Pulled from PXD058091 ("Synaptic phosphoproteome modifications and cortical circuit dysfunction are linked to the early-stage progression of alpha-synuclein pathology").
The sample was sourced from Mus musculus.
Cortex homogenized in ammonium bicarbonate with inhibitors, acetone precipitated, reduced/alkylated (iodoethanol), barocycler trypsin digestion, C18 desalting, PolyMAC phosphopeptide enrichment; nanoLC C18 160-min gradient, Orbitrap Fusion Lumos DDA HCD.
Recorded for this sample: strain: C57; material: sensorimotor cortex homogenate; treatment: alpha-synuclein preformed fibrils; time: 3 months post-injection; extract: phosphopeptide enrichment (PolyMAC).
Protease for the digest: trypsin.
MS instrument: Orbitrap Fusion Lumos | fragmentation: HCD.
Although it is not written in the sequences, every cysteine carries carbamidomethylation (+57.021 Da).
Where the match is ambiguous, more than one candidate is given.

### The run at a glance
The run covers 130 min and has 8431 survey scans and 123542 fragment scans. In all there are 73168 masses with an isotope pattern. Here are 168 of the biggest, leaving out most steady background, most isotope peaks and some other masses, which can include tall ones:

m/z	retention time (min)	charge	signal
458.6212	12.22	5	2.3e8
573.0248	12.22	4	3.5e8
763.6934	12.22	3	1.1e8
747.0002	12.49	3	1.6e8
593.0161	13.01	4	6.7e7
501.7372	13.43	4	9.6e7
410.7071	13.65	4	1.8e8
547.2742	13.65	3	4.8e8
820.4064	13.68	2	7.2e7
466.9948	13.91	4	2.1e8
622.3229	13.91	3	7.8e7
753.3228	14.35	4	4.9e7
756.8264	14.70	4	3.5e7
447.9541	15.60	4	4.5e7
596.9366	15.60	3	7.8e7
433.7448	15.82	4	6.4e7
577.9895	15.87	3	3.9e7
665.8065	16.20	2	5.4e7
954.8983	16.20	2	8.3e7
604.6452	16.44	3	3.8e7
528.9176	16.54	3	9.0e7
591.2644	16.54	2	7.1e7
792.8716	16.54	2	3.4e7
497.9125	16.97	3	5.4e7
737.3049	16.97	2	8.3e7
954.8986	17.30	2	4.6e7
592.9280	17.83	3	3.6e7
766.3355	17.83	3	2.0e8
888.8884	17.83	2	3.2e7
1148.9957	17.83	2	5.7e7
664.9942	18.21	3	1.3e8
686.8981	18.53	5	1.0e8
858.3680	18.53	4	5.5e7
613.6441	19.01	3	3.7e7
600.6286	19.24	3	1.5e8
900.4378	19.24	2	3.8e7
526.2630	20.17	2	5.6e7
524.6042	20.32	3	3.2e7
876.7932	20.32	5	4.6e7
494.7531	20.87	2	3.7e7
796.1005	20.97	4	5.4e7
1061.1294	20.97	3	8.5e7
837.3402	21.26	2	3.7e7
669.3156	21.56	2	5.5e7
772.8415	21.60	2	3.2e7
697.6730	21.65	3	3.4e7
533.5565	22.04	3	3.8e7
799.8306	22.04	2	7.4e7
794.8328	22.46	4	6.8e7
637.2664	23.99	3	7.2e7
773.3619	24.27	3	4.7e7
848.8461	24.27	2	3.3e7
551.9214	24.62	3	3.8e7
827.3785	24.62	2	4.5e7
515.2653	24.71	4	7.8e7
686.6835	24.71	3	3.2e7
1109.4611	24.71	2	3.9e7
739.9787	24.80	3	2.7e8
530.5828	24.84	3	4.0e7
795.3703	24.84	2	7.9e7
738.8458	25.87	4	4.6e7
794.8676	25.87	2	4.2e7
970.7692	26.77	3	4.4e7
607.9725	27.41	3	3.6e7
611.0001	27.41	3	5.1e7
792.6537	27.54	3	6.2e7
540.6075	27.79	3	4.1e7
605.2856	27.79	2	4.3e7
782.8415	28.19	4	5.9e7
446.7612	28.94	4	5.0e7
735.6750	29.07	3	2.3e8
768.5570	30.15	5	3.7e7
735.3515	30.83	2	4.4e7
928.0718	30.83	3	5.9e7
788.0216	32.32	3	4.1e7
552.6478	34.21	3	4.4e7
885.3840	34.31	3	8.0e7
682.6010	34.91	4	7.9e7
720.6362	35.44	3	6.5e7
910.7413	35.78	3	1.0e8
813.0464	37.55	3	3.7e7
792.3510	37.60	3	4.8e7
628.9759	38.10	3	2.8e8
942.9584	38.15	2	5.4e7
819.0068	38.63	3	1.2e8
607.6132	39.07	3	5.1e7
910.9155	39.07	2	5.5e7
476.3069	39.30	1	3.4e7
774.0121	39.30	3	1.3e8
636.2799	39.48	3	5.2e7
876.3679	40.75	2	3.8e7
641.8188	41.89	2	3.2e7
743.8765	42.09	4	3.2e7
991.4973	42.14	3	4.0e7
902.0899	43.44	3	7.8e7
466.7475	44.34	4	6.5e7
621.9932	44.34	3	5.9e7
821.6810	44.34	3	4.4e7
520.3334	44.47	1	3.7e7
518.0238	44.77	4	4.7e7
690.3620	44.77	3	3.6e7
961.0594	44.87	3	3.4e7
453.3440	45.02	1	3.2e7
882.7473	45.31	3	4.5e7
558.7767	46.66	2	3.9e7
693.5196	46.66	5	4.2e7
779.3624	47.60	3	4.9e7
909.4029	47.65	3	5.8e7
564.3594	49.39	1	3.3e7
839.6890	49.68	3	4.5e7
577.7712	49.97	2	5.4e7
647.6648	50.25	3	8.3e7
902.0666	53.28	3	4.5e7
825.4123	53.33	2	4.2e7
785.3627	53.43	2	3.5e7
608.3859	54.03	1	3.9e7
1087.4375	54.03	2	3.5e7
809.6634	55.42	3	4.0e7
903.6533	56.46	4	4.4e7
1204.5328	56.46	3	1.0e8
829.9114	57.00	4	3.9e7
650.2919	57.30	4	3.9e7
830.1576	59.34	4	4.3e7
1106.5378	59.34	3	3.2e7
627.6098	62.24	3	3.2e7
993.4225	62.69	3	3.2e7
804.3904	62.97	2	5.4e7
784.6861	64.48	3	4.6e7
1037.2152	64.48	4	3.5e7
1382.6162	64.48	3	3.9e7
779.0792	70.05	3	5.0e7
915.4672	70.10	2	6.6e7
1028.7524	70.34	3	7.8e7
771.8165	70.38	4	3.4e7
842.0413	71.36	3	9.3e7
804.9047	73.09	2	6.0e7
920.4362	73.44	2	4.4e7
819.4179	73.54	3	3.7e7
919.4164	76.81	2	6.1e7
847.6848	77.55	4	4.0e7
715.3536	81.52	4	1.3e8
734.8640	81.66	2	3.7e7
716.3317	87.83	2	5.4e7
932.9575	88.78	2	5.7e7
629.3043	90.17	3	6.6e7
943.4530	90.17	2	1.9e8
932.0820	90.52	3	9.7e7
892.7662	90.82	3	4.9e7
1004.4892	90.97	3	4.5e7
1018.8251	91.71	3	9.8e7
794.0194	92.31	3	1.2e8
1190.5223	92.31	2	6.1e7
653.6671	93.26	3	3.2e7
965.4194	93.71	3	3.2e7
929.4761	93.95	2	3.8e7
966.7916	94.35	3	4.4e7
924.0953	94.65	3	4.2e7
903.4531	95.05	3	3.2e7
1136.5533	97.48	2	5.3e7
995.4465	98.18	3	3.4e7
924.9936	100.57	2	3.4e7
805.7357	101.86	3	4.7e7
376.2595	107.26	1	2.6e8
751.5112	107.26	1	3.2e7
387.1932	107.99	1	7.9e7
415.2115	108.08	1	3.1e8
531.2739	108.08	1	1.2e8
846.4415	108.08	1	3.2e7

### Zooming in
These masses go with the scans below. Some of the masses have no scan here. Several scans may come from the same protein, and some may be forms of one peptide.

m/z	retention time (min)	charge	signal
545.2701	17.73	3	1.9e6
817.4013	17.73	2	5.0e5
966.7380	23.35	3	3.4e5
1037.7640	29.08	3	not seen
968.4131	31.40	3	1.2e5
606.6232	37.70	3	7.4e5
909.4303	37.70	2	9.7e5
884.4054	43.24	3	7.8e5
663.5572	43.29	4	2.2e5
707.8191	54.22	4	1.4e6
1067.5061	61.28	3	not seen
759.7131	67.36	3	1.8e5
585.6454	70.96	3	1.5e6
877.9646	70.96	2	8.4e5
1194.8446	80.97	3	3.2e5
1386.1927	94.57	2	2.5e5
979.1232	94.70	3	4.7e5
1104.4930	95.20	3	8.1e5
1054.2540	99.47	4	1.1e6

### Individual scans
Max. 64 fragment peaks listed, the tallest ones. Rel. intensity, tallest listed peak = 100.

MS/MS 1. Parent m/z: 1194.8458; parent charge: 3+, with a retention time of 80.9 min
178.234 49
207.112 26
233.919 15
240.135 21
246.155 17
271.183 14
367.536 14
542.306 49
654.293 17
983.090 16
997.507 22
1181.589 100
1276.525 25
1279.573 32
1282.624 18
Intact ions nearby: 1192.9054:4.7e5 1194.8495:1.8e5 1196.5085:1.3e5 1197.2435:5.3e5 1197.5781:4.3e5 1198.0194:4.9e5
Proposed peptide: SFADENNVFHDPVDGWQNETPSGSLES(ph)PAQAR selected as M+1 - 45% / SFADENNVFHDPVDGWQNETPSGS(ph)LESPAQAR selected as M+1 - 10%
Source protein: 480-kDa ankyrinG (Ank3, W6PPR4), if the peptide is right
Ions assigned for the first candidate:
178.234 49 unknown
207.112 26 a2
233.919 15 unknown
240.135 21 unknown
246.155 17 y2
271.183 14 unknown
367.536 14 unknown
542.306 49 y5
654.293 17 unknown
983.090 16 unknown
997.507 22 y10-H3PO4
1181.589 100 y12-H3PO4
1276.525 25 b11
1279.573 32 y12
1282.624 18 y13-H3PO4

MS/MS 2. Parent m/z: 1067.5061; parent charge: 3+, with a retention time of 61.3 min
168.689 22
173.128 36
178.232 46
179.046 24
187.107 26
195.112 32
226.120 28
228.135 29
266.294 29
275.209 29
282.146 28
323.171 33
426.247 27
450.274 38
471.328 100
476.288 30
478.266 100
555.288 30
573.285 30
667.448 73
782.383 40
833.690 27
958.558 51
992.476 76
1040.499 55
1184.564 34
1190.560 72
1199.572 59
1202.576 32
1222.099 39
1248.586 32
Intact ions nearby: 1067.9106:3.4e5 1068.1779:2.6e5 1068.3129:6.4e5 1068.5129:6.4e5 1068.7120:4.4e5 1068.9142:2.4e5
Proposed peptide: VQPPSPVPPGAEASDSS(ph)DDESLYQPVPVKK - 15% / VQPPSPVPPGAEAS(ph)DSSDDESLYQPVPVKK - 15% / VQPPSPVPPGAEASDS(ph)SDDESLYQPVPVKK - 15% / VQPPSPVPPGAEASDSSDDES(ph)LYQPVPVKK - 10%
Source protein: 480-kDa ankyrinG (Ank3, W6PPR4), if the peptide is right
Ions assigned for the first candidate:
168.689 22 unknown
173.128 36 unknown
178.232 46 unknown
179.046 24 unknown
187.107 26 unknown
195.112 32 unknown
226.120 28 internal PGA
228.135 29 b2
266.294 29 unknown
275.209 29 y2
282.146 28 internal PPS
323.171 33 internal QPP
426.247 27 unknown
450.274 38 unknown
471.328 100 y4
476.288 30 unknown
478.266 100 internal PPSPV
555.288 30 unknown
573.285 30 unknown
667.448 73 y6
782.383 40 unknown
833.690 27 unknown
958.558 51 y8
992.476 76 unknown
1040.499 55 unknown
1184.564 34 unknown
1190.560 72 unknown
1199.572 59 y23-H3PO4^2
1202.576 32 unknown
1222.099 39 unknown
1248.586 32 y23^2

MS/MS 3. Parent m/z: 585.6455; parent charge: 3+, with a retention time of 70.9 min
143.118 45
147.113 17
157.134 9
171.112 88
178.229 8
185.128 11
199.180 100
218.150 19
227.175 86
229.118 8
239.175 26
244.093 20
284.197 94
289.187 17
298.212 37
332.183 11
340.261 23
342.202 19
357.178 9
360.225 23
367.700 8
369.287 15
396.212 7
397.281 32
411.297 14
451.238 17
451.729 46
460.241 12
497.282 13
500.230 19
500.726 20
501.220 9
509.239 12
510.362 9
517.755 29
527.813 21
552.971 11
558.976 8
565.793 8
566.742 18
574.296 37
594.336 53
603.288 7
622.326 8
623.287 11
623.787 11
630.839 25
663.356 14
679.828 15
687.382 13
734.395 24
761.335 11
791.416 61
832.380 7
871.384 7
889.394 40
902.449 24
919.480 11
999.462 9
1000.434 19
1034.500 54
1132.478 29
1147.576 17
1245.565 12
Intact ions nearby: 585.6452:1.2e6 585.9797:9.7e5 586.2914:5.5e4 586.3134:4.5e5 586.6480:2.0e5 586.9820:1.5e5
Proposed peptide: VALLLLDQGAS(ph)PHAAAK - 99%
Source protein: 480-kDa ankyrinG (Ank3, W6PPR4)
Ions assigned:
143.118 45 a2
147.113 17 y1
157.134 9 internal AL-CO
171.112 88 b2
178.229 8 unknown
185.128 11 internal AL
199.180 100 internal LL-CO
218.150 19 y2
227.175 86 internal LL
229.118 8 internal LD
239.175 26 unknown
244.093 20 internal DQ
284.197 94 b3
289.187 17 y3
298.212 37 internal ALL
332.183 11 y7-H3PO4^2
340.261 23 internal LLL
342.202 19 internal LLD
357.178 9 internal LDQ
360.225 23 y4
367.700 8 y8-H3PO4^2
369.287 15 a4
396.212 7 y9-H3PO4^2
397.281 32 b4
411.297 14 internal ALLL
451.238 17 unknown
451.729 46 unknown
460.241 12 y10-H3PO4^2
497.282 13 y5
500.230 19 y10-H2O^2
500.726 20 unknown
501.220 9 unknown
509.239 12 unknown
510.362 9 b5
517.755 29 y11-H3PO4^2
527.813 21 unknown
552.971 11 unknown
558.976 8 unknown
565.793 8 unknown
566.742 18 y11^2
574.296 37 y12-H3PO4^2
594.336 53 y6
603.288 7 unknown
622.326 8 unknown
623.287 11 y12^2
623.787 11 y12^2+i
630.839 25 y13-H3PO4^2
663.356 14 y7-H3PO4
679.828 15 y13^2
687.382 13 y14-H3PO4^2
734.395 24 y8-H3PO4
761.335 11 y7
791.416 61 y9-H3PO4
832.380 7 y8
871.384 7 y9-H2O
889.394 40 y9
902.449 24 unknown
919.480 11 y10-H3PO4
999.462 9 unknown
1000.434 19 y10-NH3
1034.500 54 y11-H3PO4
1132.478 29 y11
1147.576 17 y12-H3PO4
1245.565 12 y12

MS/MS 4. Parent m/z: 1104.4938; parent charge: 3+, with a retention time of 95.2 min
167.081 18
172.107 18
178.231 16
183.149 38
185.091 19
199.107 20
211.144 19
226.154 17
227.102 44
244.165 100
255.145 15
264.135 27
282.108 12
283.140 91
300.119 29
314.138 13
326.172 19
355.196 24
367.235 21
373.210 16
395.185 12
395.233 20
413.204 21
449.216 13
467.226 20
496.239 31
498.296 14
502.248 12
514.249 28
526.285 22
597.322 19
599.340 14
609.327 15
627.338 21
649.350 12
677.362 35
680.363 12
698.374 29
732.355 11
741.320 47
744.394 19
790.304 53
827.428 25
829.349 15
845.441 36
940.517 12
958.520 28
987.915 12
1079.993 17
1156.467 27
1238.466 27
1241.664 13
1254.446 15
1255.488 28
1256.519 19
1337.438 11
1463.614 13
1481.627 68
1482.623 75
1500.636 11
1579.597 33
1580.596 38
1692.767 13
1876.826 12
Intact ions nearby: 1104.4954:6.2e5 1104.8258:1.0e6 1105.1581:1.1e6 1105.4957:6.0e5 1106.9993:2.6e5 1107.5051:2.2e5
Proposed peptide: TPDSLIAFIPGQPSPIPEVS(ph)EES(ph)EEEEPK - 90%
Source protein: 480-kDa ankyrinG (Ank3, W6PPR4)
Ions assigned:
167.081 18 unknown
172.107 18 unknown
178.231 16 unknown
183.149 38 unknown
185.091 19 unknown
199.107 20 b2
211.144 19 unknown
226.154 17 y2-H2O
227.102 44 unknown
244.165 100 y2
255.145 15 unknown
264.135 27 unknown
282.108 12 internal PDS-H2O
283.140 91 internal PGQ
300.119 29 internal PDS
314.138 13 b3
326.172 19 internal PEV
355.196 24 y3-H2O
367.235 21 unknown
373.210 16 y3
395.185 12 unknown
395.233 20 unknown
413.204 21 internal PDSL
449.216 13 unknown
467.226 20 internal PGQPS
496.239 31 b5-H2O
498.296 14 unknown
502.248 12 y4
514.249 28 b5
526.285 22 internal PDSLI
597.322 19 internal PDSLIA
599.340 14 a6
609.327 15 b6-H2O
627.338 21 b6
649.350 12 unknown
677.362 35 unknown
680.363 12 b7-H2O
698.374 29 b7
732.355 11 unknown
741.320 47 unknown
744.394 19 unknown
790.304 53 y13-H3PO4^2
827.428 25 b8-H2O
829.349 15 y7-H3PO4
845.441 36 b8
940.517 12 b9-H2O
958.520 28 b9
987.915 12 unknown
1079.993 17 unknown
1156.467 27 unknown
1238.466 27 unknown
1241.664 13 unknown
1254.446 15 y10-H3PO4
1255.488 28 unknown
1256.519 19 unknown
1337.438 11 unknown
1463.614 13 unknown
1481.627 68 unknown
1482.623 75 unknown
1500.636 11 unknown
1579.597 33 y13-H3PO4
1580.596 38 y13-H3PO4+i
1692.767 13 unknown
1876.826 12 unknown

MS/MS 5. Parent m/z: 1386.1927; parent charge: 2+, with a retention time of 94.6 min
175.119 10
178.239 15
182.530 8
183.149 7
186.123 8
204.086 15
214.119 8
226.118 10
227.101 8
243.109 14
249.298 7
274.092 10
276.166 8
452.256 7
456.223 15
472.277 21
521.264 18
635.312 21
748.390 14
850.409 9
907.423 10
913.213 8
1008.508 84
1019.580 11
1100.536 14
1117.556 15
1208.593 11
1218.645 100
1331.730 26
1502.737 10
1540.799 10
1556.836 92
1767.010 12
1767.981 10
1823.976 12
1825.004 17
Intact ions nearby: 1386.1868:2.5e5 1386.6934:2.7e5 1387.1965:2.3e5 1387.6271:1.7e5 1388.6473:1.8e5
Proposed peptide: NVNQLS(ph)PDGPLPQLPLPYINSSATR - 99%
Source protein: Trafficking protein particle complex 8 (Trappc8, A0A286YCX6)
Ions assigned:
175.119 10 y1
178.239 15 unknown
182.530 8 unknown
183.149 7 unknown
186.123 8 a2
204.086 15 unknown
214.119 8 b2
226.118 10 internal PQ
227.101 8 unknown
243.109 14 internal NQ
249.298 7 unknown
274.092 10 unknown
276.166 8 y2
452.256 7 unknown
456.223 15 b4
472.277 21 unknown
521.264 18 y5
635.312 21 y6
748.390 14 y7
850.409 9 b8-H3PO4
907.423 10 b9-H3PO4
913.213 8 unknown
1008.508 84 y9
1019.580 11 unknown
1100.536 14 unknown
1117.556 15 b11-H3PO4
1208.593 11 unknown
1218.645 100 y11
1331.730 26 y12
1502.737 10 unknown
1540.799 10 unknown
1556.836 92 y14
1767.010 12 unknown
1767.981 10 unknown
1823.976 12 y17
1825.004 17 unknown

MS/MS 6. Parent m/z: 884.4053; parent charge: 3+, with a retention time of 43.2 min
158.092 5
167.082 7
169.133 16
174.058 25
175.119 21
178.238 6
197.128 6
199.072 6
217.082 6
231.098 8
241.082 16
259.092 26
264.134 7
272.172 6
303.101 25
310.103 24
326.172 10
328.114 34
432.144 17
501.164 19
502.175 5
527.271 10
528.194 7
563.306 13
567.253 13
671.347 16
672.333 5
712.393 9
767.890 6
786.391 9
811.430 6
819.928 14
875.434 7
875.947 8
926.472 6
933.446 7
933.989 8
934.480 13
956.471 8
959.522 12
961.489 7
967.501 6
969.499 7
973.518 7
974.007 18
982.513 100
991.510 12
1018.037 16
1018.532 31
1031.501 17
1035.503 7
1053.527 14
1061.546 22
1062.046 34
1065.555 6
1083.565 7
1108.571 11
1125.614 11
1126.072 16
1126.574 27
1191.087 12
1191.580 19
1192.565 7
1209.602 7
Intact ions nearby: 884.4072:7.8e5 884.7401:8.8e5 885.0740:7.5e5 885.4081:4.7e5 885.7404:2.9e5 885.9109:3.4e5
Proposed peptide: (ac)-MEESAPVESQGQLPS(ph)PHHGSLRR - 95%
Source protein: Transmembrane protein 169 (Tmem169, Q8BG50)
Ions assigned:
158.092 5 y1-NH3
167.082 7 unknown
169.133 16 internal PV-CO
174.058 25 b1
175.119 21 y1
178.238 6 unknown
197.128 6 internal PV
199.072 6 internal ES-H2O
217.082 6 internal ES
231.098 8 internal EE-CO
241.082 16 internal EE-H2O
259.092 26 internal EE
264.134 7 unknown
272.172 6 unknown
303.101 25 b2
310.103 24 unknown
326.172 10 internal PVE
328.114 34 unknown
432.144 17 b3
501.164 19 b4-H2O
502.175 5 unknown
527.271 10 unknown
528.194 7 unknown
563.306 13 y10-H3PO4^2
567.253 13 unknown
671.347 16 unknown
672.333 5 unknown
712.393 9 y13-H3PO4^2
767.890 6 unknown
786.391 9 unknown
811.430 6 unknown
819.928 14 y15-H3PO4^2
875.434 7 unknown
875.947 8 unknown
926.472 6 unknown
933.446 7 y16^2
933.989 8 y17-H3PO4^2
934.480 13 unknown
956.471 8 unknown
959.522 12 y8
961.489 7 unknown
967.501 6 unknown
969.499 7 unknown
973.518 7 unknown
974.007 18 unknown
982.513 100 y18-H3PO4^2
991.510 12 unknown
1018.037 16 y19-H3PO4^2
1018.532 31 y19-H3PO4^2+i
1031.501 17 y18^2
1035.503 7 unknown
1053.527 14 unknown
1061.546 22 y20-H3PO4^2
1062.046 34 y20-H3PO4^2+i
1065.555 6 unknown
1083.565 7 unknown
1108.571 11 unknown
1125.614 11 unknown
1126.072 16 y21-H3PO4^2
1126.574 27 y21-H3PO4^2+i
1191.087 12 unknown
1191.580 19 unknown
1192.565 7 unknown
1209.602 7 unknown

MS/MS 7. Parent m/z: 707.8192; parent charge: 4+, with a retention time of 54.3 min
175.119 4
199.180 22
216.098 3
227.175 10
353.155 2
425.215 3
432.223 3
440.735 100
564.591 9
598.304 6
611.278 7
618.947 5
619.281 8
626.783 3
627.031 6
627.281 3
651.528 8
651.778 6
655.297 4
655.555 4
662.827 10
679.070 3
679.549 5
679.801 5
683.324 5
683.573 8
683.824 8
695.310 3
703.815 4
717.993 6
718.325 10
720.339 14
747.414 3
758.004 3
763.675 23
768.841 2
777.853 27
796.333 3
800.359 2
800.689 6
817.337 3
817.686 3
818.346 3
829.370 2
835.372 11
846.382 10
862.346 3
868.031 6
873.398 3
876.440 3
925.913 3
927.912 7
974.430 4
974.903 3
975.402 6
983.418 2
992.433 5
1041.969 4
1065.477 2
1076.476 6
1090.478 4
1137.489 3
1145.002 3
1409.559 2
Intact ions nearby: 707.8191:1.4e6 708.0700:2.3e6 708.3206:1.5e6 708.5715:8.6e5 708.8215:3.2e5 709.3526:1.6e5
Proposed peptide: LLSQHS(ph)VEYHDDELSDLRGESYR - 90% / LLS(ph)QHSVEYHDDELSDLRGESYR - 5%
Source protein: 480-kDa ankyrinG (Ank3, W6PPR4)
Ions assigned for the first candidate:
175.119 4 y1
199.180 22 a2
216.098 3 internal SQ
227.175 10 b2
353.155 2 internal SQH
425.215 3 y3
432.223 3 y7-NH3^2
440.735 100 y7^2
564.591 9 y14^3
598.304 6 y10^2
611.278 7 y5
618.947 5 y15^3
619.281 8 y15^3+i
626.783 3 unknown
627.031 6 unknown
627.281 3 unknown
651.528 8 unknown
651.778 6 unknown
655.297 4 unknown
655.555 4 unknown
662.827 10 y11^2
679.070 3 unknown
679.549 5 y22^4
679.801 5 y22^4+i
683.324 5 prec-H3PO4^4
683.573 8 prec-H3PO4^4+i
683.824 8 prec-H3PO4^4+2i
695.310 3 unknown
703.815 4 b12-H3PO4^2
717.993 6 unknown
718.325 10 unknown
720.339 14 y12^2
747.414 3 b7-H3PO4
758.004 3 unknown
763.675 23 unknown
768.841 2 y13-H2O^2
777.853 27 y13^2
796.333 3 y19^3
800.359 2 unknown
800.689 6 unknown
817.337 3 b13^2
817.686 3 unknown
818.346 3 unknown
829.370 2 unknown
835.372 11 unknown
846.382 10 y14^2
862.346 3 unknown
868.031 6 y21^3
873.398 3 unknown
876.440 3 unknown
925.913 3 b16-H3PO4^2
927.912 7 y15^2
974.430 4 b8
974.903 3 b16^2
975.402 6 b16^2+i
983.418 2 unknown
992.433 5 y16^2
1041.969 4 y17^2
1065.477 2 unknown
1076.476 6 y18-H3PO4^2
1090.478 4 unknown
1137.489 3 b9
1145.002 3 y19-H3PO4^2
1409.559 2 unknown

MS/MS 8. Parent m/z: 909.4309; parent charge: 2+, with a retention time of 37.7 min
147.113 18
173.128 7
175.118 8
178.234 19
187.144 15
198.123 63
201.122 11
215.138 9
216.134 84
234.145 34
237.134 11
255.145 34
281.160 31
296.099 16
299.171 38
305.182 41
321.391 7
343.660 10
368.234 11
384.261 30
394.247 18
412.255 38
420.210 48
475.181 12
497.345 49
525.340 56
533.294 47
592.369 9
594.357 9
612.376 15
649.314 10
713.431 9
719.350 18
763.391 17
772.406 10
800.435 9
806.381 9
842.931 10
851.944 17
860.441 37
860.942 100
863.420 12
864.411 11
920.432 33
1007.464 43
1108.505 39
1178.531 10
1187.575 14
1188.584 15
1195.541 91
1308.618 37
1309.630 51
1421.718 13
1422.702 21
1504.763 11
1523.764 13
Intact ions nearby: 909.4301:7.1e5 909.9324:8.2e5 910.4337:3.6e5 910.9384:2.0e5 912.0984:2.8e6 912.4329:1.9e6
Proposed peptide: S(ph)KTLLSTSGGSADIDASK - 85% / SKT(ph)LLSTSGGSADIDASK - 10%
Source protein: Volume-regulated anion channel subunit LRRC8B (Lrrc8b, Q5DU41)
Ions assigned for the first candidate:
147.113 18 y1
173.128 7 internal LS-CO
175.118 8 unknown
178.234 19 unknown
187.144 15 internal TL-CO
198.123 63 b2-H3PO4
201.122 11 internal LS
215.138 9 internal TL
216.134 84 y2-H2O
234.145 34 y2
237.134 11 unknown
255.145 34 unknown
281.160 31 unknown
296.099 16 b2
299.171 38 b3-H3PO4
305.182 41 y3
321.391 7 unknown
343.660 10 unknown
368.234 11 unknown
384.261 30 unknown
394.247 18 unknown
412.255 38 b4-H3PO4
420.210 48 y4
475.181 12 unknown
497.345 49 unknown
525.340 56 b5-H3PO4
533.294 47 y5
592.369 9 unknown
594.357 9 unknown
612.376 15 b6-H3PO4
649.314 10 unknown
713.431 9 unknown
719.350 18 y7
763.391 17 unknown
772.406 10 unknown
800.435 9 unknown
806.381 9 y8
842.931 10 unknown
851.944 17 unknown
860.441 37 prec-H3PO4^2
860.942 100 unknown
863.420 12 y9
864.411 11 unknown
920.432 33 y10
1007.464 43 y11
1108.505 39 y12
1178.531 10 y13-NH3
1187.575 14 b13-H3PO4
1188.584 15 b13-H3PO4+i
1195.541 91 y13
1308.618 37 y14
1309.630 51 y14+i
1421.718 13 y15
1422.702 21 unknown
1504.763 11 y16-H2O
1523.764 13 unknown

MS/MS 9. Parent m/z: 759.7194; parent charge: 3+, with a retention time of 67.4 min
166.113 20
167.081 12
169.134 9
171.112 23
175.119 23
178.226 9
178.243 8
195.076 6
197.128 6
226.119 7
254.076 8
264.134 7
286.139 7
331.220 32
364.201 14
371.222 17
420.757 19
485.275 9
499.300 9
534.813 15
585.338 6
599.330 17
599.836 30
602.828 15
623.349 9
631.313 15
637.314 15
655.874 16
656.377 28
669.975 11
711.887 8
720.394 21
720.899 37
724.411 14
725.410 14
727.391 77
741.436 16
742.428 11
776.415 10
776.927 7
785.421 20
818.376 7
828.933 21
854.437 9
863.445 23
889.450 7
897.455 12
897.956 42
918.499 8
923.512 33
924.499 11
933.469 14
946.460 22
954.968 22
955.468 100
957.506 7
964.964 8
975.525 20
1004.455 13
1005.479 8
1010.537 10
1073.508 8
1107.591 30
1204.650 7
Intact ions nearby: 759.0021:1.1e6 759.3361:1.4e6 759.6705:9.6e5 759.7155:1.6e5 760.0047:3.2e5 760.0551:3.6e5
Proposed peptide: KASGPLS(ph)PPTGPPSPVPMGPAVR - 75% / KAS(ph)GPLSPPTGPPSPVPMGPAVR - 15%
Source protein: Tuberin (Tsc2, Q61037)
Ions assigned for the first candidate:
166.113 20 unknown
167.081 12 unknown
169.134 9 unknown
171.112 23 unknown
175.119 23 y1
178.226 9 unknown
178.243 8 unknown
195.076 6 unknown
197.128 6 unknown
226.119 7 internal GPA
254.076 8 unknown
264.134 7 unknown
286.139 7 unknown
331.220 32 unknown
364.201 14 y7^2
371.222 17 unknown
420.757 19 unknown
485.275 9 unknown
499.300 9 y5
534.813 15 unknown
585.338 6 unknown
599.330 17 unknown
599.836 30 unknown
602.828 15 y12^2
623.349 9 b7-H3PO4
631.313 15 unknown
637.314 15 unknown
655.874 16 unknown
656.377 28 unknown
669.975 11 unknown
711.887 8 unknown
720.394 21 b8-H3PO4
720.899 37 unknown
724.411 14 unknown
725.410 14 unknown
727.391 77 y7
741.436 16 unknown
742.428 11 unknown
776.415 10 unknown
776.927 7 unknown
785.421 20 unknown
818.376 7 b8
828.933 21 unknown
854.437 9 unknown
863.445 23 unknown
889.450 7 unknown
897.455 12 unknown
897.956 42 unknown
918.499 8 b10-H3PO4
923.512 33 y9
924.499 11 unknown
933.469 14 unknown
946.460 22 unknown
954.968 22 unknown
955.468 100 unknown
957.506 7 unknown
964.964 8 unknown
975.525 20 b11-H3PO4
1004.455 13 unknown
1005.479 8 unknown
1010.537 10 y10
1073.508 8 b11
1107.591 30 y11
1204.650 7 y12

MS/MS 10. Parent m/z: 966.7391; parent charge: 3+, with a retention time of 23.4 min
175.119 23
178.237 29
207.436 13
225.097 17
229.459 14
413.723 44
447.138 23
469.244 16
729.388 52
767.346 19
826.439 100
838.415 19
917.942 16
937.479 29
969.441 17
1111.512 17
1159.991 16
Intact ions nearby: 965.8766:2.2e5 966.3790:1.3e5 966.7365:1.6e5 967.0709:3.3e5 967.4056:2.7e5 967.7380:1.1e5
Proposed peptide: SNS(ph)PENRVPTQQS(ph)EDDQPPEEAKR - 25% / S(ph)NS(ph)PENRVPTQQSEDDQPPEEAKR - 10% / SNS(ph)PENRVPT(ph)QQSEDDQPPEEAKR - 10% / S(ph)NSPENRVPTQQS(ph)EDDQPPEEAKR - 10%
Source protein: 480-kDa ankyrinG (Ank3, W6PPR4), if the peptide is right
Ions assigned for the first candidate:
175.119 23 y1
178.237 29 unknown
207.436 13 unknown
225.097 17 unknown
229.459 14 unknown
413.723 44 y7^2
447.138 23 unknown
469.244 16 y8-NH3^2
729.388 52 y6
767.346 19 b7-H3PO4
826.439 100 y7
838.415 19 unknown
917.942 16 unknown
937.479 29 y8-NH3
969.441 17 unknown
1111.512 17 unknown
1159.991 16 unknown

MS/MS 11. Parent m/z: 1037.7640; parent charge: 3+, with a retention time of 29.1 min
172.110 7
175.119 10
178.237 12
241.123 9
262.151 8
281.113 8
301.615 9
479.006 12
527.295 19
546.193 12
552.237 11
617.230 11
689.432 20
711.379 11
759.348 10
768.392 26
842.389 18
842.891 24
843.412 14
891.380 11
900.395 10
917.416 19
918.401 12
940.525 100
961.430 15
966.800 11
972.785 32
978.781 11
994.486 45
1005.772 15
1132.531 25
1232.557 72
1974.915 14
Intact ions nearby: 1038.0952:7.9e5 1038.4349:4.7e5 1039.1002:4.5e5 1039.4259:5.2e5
Proposed peptide: KRLDCEDVTDPSTEHS(ph)S(ph)PEGPSPGPTR - 60% / KRLDCEDVTDPS(ph)TEHSS(ph)PEGPSPGPTR - 20% / KRLDCEDVTDPS(ph)TEHS(ph)SPEGPSPGPTR - 5%
Source protein: Transmembrane protein 200C (Tmem200c, J3QK46)
Ions assigned for the first candidate:
172.110 7 unknown
175.119 10 y1
178.237 12 unknown
241.123 9 unknown
262.151 8 unknown
281.113 8 unknown
301.615 9 unknown
479.006 12 unknown
527.295 19 y5
546.193 12 unknown
552.237 11 internal PSTEH
617.230 11 unknown
689.432 20 unknown
711.379 11 y7
759.348 10 b13^2
768.392 26 y8
842.389 18 unknown
842.891 24 unknown
843.412 14 unknown
891.380 11 y17-H3PO4^2
900.395 10 b7-NH3
917.416 19 b7
918.401 12 unknown
940.525 100 unknown
961.430 15 unknown
966.800 11 unknown
972.785 32 unknown
978.781 11 unknown
994.486 45 y10
1005.772 15 unknown
1132.531 25 unknown
1232.557 72 b10
1974.915 14 unknown

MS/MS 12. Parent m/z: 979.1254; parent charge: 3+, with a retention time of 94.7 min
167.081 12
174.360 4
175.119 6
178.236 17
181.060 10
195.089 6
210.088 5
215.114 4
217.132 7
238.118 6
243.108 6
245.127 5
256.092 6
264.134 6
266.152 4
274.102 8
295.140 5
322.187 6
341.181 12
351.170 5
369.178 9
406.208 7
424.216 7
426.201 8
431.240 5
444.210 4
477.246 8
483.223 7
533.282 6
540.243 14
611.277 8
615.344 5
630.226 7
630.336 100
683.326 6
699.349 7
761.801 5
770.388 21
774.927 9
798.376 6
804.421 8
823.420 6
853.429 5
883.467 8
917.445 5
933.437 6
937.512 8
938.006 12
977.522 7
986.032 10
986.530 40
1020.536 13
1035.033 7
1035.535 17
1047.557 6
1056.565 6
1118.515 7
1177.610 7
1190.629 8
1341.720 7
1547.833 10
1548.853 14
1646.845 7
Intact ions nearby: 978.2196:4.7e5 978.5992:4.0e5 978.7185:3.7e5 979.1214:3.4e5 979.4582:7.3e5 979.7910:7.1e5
Proposed peptide: ESGLGGGAAS(ph)PPAASPFLGLHIAS(ph)PPNFR - 98%
Source protein: C-Jun-amino-terminal kinase-interacting protein 1 (Mapk8ip1, Q9WVI9)
Ions assigned:
167.081 12 unknown
174.360 4 unknown
175.119 6 y1
178.236 17 unknown
181.060 10 unknown
195.089 6 unknown
210.088 5 unknown
215.114 4 unknown
217.132 7 internal PF-CO
238.118 6 unknown
243.108 6 internal GGGA
245.127 5 internal PF
256.092 6 b3-H2O
264.134 6 unknown
266.152 4 internal PPA
274.102 8 b3
295.140 5 unknown
322.187 6 y2
341.181 12 unknown
351.170 5 unknown
369.178 9 b4-H2O
406.208 7 unknown
424.216 7 internal PPAAS
426.201 8 b5-H2O
431.240 5 unknown
444.210 4 b5
477.246 8 unknown
483.223 7 b6-H2O
533.282 6 y4
540.243 14 b7-H2O
611.277 8 b8-H2O
615.344 5 unknown
630.226 7 unknown
630.336 100 y5
683.326 6 unknown
699.349 7 y6-H3PO4
761.801 5 unknown
770.388 21 y7-H3PO4
774.927 9 unknown
798.376 6 unknown
804.421 8 unknown
823.420 6 y14^2
853.429 5 unknown
883.467 8 unknown
917.445 5 unknown
933.437 6 unknown
937.512 8 y18-H3PO4^2
938.006 12 y18-H3PO4^2+i
977.522 7 unknown
986.032 10 y19-H3PO4^2
986.530 40 unknown
1020.536 13 y9-H3PO4
1035.033 7 y19^2
1035.535 17 y19^2+i
1047.557 6 unknown
1056.565 6 unknown
1118.515 7 y9
1177.610 7 unknown
1190.629 8 unknown
1341.720 7 unknown
1547.833 10 y14-H3PO4
1548.853 14 unknown
1646.845 7 unknown

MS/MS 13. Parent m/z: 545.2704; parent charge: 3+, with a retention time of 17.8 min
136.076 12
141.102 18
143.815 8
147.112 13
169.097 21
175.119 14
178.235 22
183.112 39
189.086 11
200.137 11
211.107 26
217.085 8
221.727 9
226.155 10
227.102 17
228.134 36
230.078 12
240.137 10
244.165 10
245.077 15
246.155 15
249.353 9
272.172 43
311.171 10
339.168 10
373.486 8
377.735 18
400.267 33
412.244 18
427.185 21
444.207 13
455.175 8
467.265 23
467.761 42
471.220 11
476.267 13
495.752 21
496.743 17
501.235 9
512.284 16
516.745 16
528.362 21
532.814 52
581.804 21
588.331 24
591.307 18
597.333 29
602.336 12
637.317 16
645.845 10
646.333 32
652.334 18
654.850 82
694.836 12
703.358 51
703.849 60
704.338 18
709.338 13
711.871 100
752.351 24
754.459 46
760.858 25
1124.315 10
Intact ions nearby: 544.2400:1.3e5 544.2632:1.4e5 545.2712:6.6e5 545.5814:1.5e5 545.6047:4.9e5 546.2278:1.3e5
Proposed peptide: LNDELQS(ph)PEKKPR - 99%
Source protein: 480-kDa ankyrinG (Ank3, W6PPR4)
Ions assigned:
136.076 12 unknown
141.102 18 unknown
143.815 8 unknown
147.112 13 unknown
169.097 21 unknown
175.119 14 y1
178.235 22 unknown
183.112 39 unknown
189.086 11 unknown
200.137 11 a2
211.107 26 b2-NH3
217.085 8 unknown
221.727 9 unknown
226.155 10 internal KP
227.102 17 internal PE
228.134 36 b2
230.078 12 internal ND
240.137 10 unknown
244.165 10 unknown
245.077 15 internal DE
246.155 15 unknown
249.353 9 unknown
272.172 43 y2
311.171 10 unknown
339.168 10 unknown
373.486 8 unknown
377.735 18 y6^2
400.267 33 y3
412.244 18 y7-H3PO4^2
427.185 21 unknown
444.207 13 unknown
455.175 8 b4-NH3
467.265 23 unknown
467.761 42 unknown
471.220 11 unknown
476.267 13 y8-H3PO4^2
495.752 21 unknown
496.743 17 unknown
501.235 9 unknown
512.284 16 unknown
516.745 16 y8-NH3^2
528.362 21 y4
532.814 52 y9-H3PO4^2
581.804 21 y9^2
588.331 24 unknown
591.307 18 unknown
597.333 29 y10-H3PO4^2
602.336 12 unknown
637.317 16 y10-H2O^2
645.845 10 unknown
646.333 32 y10^2
652.334 18 unknown
654.850 82 y11-H3PO4^2
694.836 12 y11-H2O^2
703.358 51 unknown
703.849 60 unknown
704.338 18 unknown
709.338 13 unknown
711.871 100 y12-H3PO4^2
752.351 24 y12-NH3^2
754.459 46 y6
760.858 25 y12^2
1124.315 10 unknown

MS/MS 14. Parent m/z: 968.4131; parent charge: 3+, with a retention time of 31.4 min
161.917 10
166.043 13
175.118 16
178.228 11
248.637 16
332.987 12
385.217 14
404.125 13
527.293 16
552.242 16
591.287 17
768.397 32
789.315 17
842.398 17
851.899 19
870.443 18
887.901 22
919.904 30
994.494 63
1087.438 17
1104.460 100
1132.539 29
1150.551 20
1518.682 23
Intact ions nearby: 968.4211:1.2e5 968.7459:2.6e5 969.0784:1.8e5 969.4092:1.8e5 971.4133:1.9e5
Proposed peptide: RLDCEDVTDPSTEHSS(ph)PEGPSPGPTR - 80% / RLDCEDVTDPSTEHS(ph)SPEGPSPGPTR - 10%
Source protein: Transmembrane protein 200C (Tmem200c, J3QK46)
Ions assigned for the first candidate:
161.917 10 unknown
166.043 13 unknown
175.118 16 y1
178.228 11 unknown
248.637 16 unknown
332.987 12 unknown
385.217 14 b3
404.125 13 unknown
527.293 16 y5
552.242 16 internal PSTEH
591.287 17 unknown
768.397 32 y8
789.315 17 b6
842.398 17 unknown
851.899 19 unknown
870.443 18 unknown
887.901 22 unknown
919.904 30 unknown
994.494 63 y10
1087.438 17 b9-NH3
1104.460 100 b9
1132.539 29 unknown
1150.551 20 y12-H3PO4
1518.682 23 unknown

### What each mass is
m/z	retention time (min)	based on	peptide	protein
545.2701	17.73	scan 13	LNDELQS(ph)PEKKPR	Ank3
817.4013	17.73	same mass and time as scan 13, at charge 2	LNDELQS(ph)PEKKPR	Ank3
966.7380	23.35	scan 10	SNS(ph)PENRVPTQQS(ph)EDDQPPEEAKR (only a guess)	Ank3, if the peptide is right
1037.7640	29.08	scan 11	KRLDCEDVTDPSTEHS(ph)S(ph)PEGPSPGPTR (site uncertain)	Tmem200c
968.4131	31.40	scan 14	RLDCEDVTDPSTEHSS(ph)PEGPSPGPTR (site uncertain)	Tmem200c
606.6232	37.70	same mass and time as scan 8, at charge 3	S(ph)KTLLSTSGGSADIDASK (site uncertain)	Lrrc8b
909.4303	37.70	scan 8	S(ph)KTLLSTSGGSADIDASK (site uncertain)	Lrrc8b
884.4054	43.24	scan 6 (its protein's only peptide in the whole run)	(ac)-MEESAPVESQGQLPS(ph)PHHGSLRR	Tmem169 (rests on one peptide)
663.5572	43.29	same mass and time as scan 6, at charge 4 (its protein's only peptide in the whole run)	(ac)-MEESAPVESQGQLPS(ph)PHHGSLRR	Tmem169 (rests on one peptide)
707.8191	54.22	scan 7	LLSQHS(ph)VEYHDDELSDLRGESYR (site uncertain)	Ank3
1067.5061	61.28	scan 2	VQPPSPVPPGAEASDSS(ph)DDESLYQPVPVKK (only a guess)	Ank3, if the peptide is right
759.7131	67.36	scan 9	KASGPLS(ph)PPTGPPSPVPMGPAVR (site uncertain)	Tsc2
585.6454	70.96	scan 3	VALLLLDQGAS(ph)PHAAAK	Ank3
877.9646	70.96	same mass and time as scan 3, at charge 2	VALLLLDQGAS(ph)PHAAAK	Ank3
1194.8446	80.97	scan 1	SFADENNVFHDPVDGWQNETPSGSLES(ph)PAQAR selected as M+1 (only a guess)	Ank3, if the peptide is right
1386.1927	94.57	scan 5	NVNQLS(ph)PDGPLPQLPLPYINSSATR	Trappc8
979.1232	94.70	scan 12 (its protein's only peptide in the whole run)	ESGLGGGAAS(ph)PPAASPFLGLHIAS(ph)PPNFR	Mapk8ip1 (rests on one peptide)
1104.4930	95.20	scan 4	TPDSLIAFIPGQPSPIPEVS(ph)EES(ph)EEEEPK	Ank3
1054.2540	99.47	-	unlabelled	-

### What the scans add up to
- Scans 3, 4, 7 and 13: 4 peptides of 480-kDa ankyrinG (Ank3, W6PPR4). These scans cover residues 613-629, 2430-2452, 2592-2604 and 3165-3193 of its 4332 residues. Scans 1, 2 and 10 may belong here too.
- Scans 11 and 14: 2 peptides of Transmembrane protein 200C (Tmem200c, J3QK46). These scans cover residues 574-600 of its 637 residues.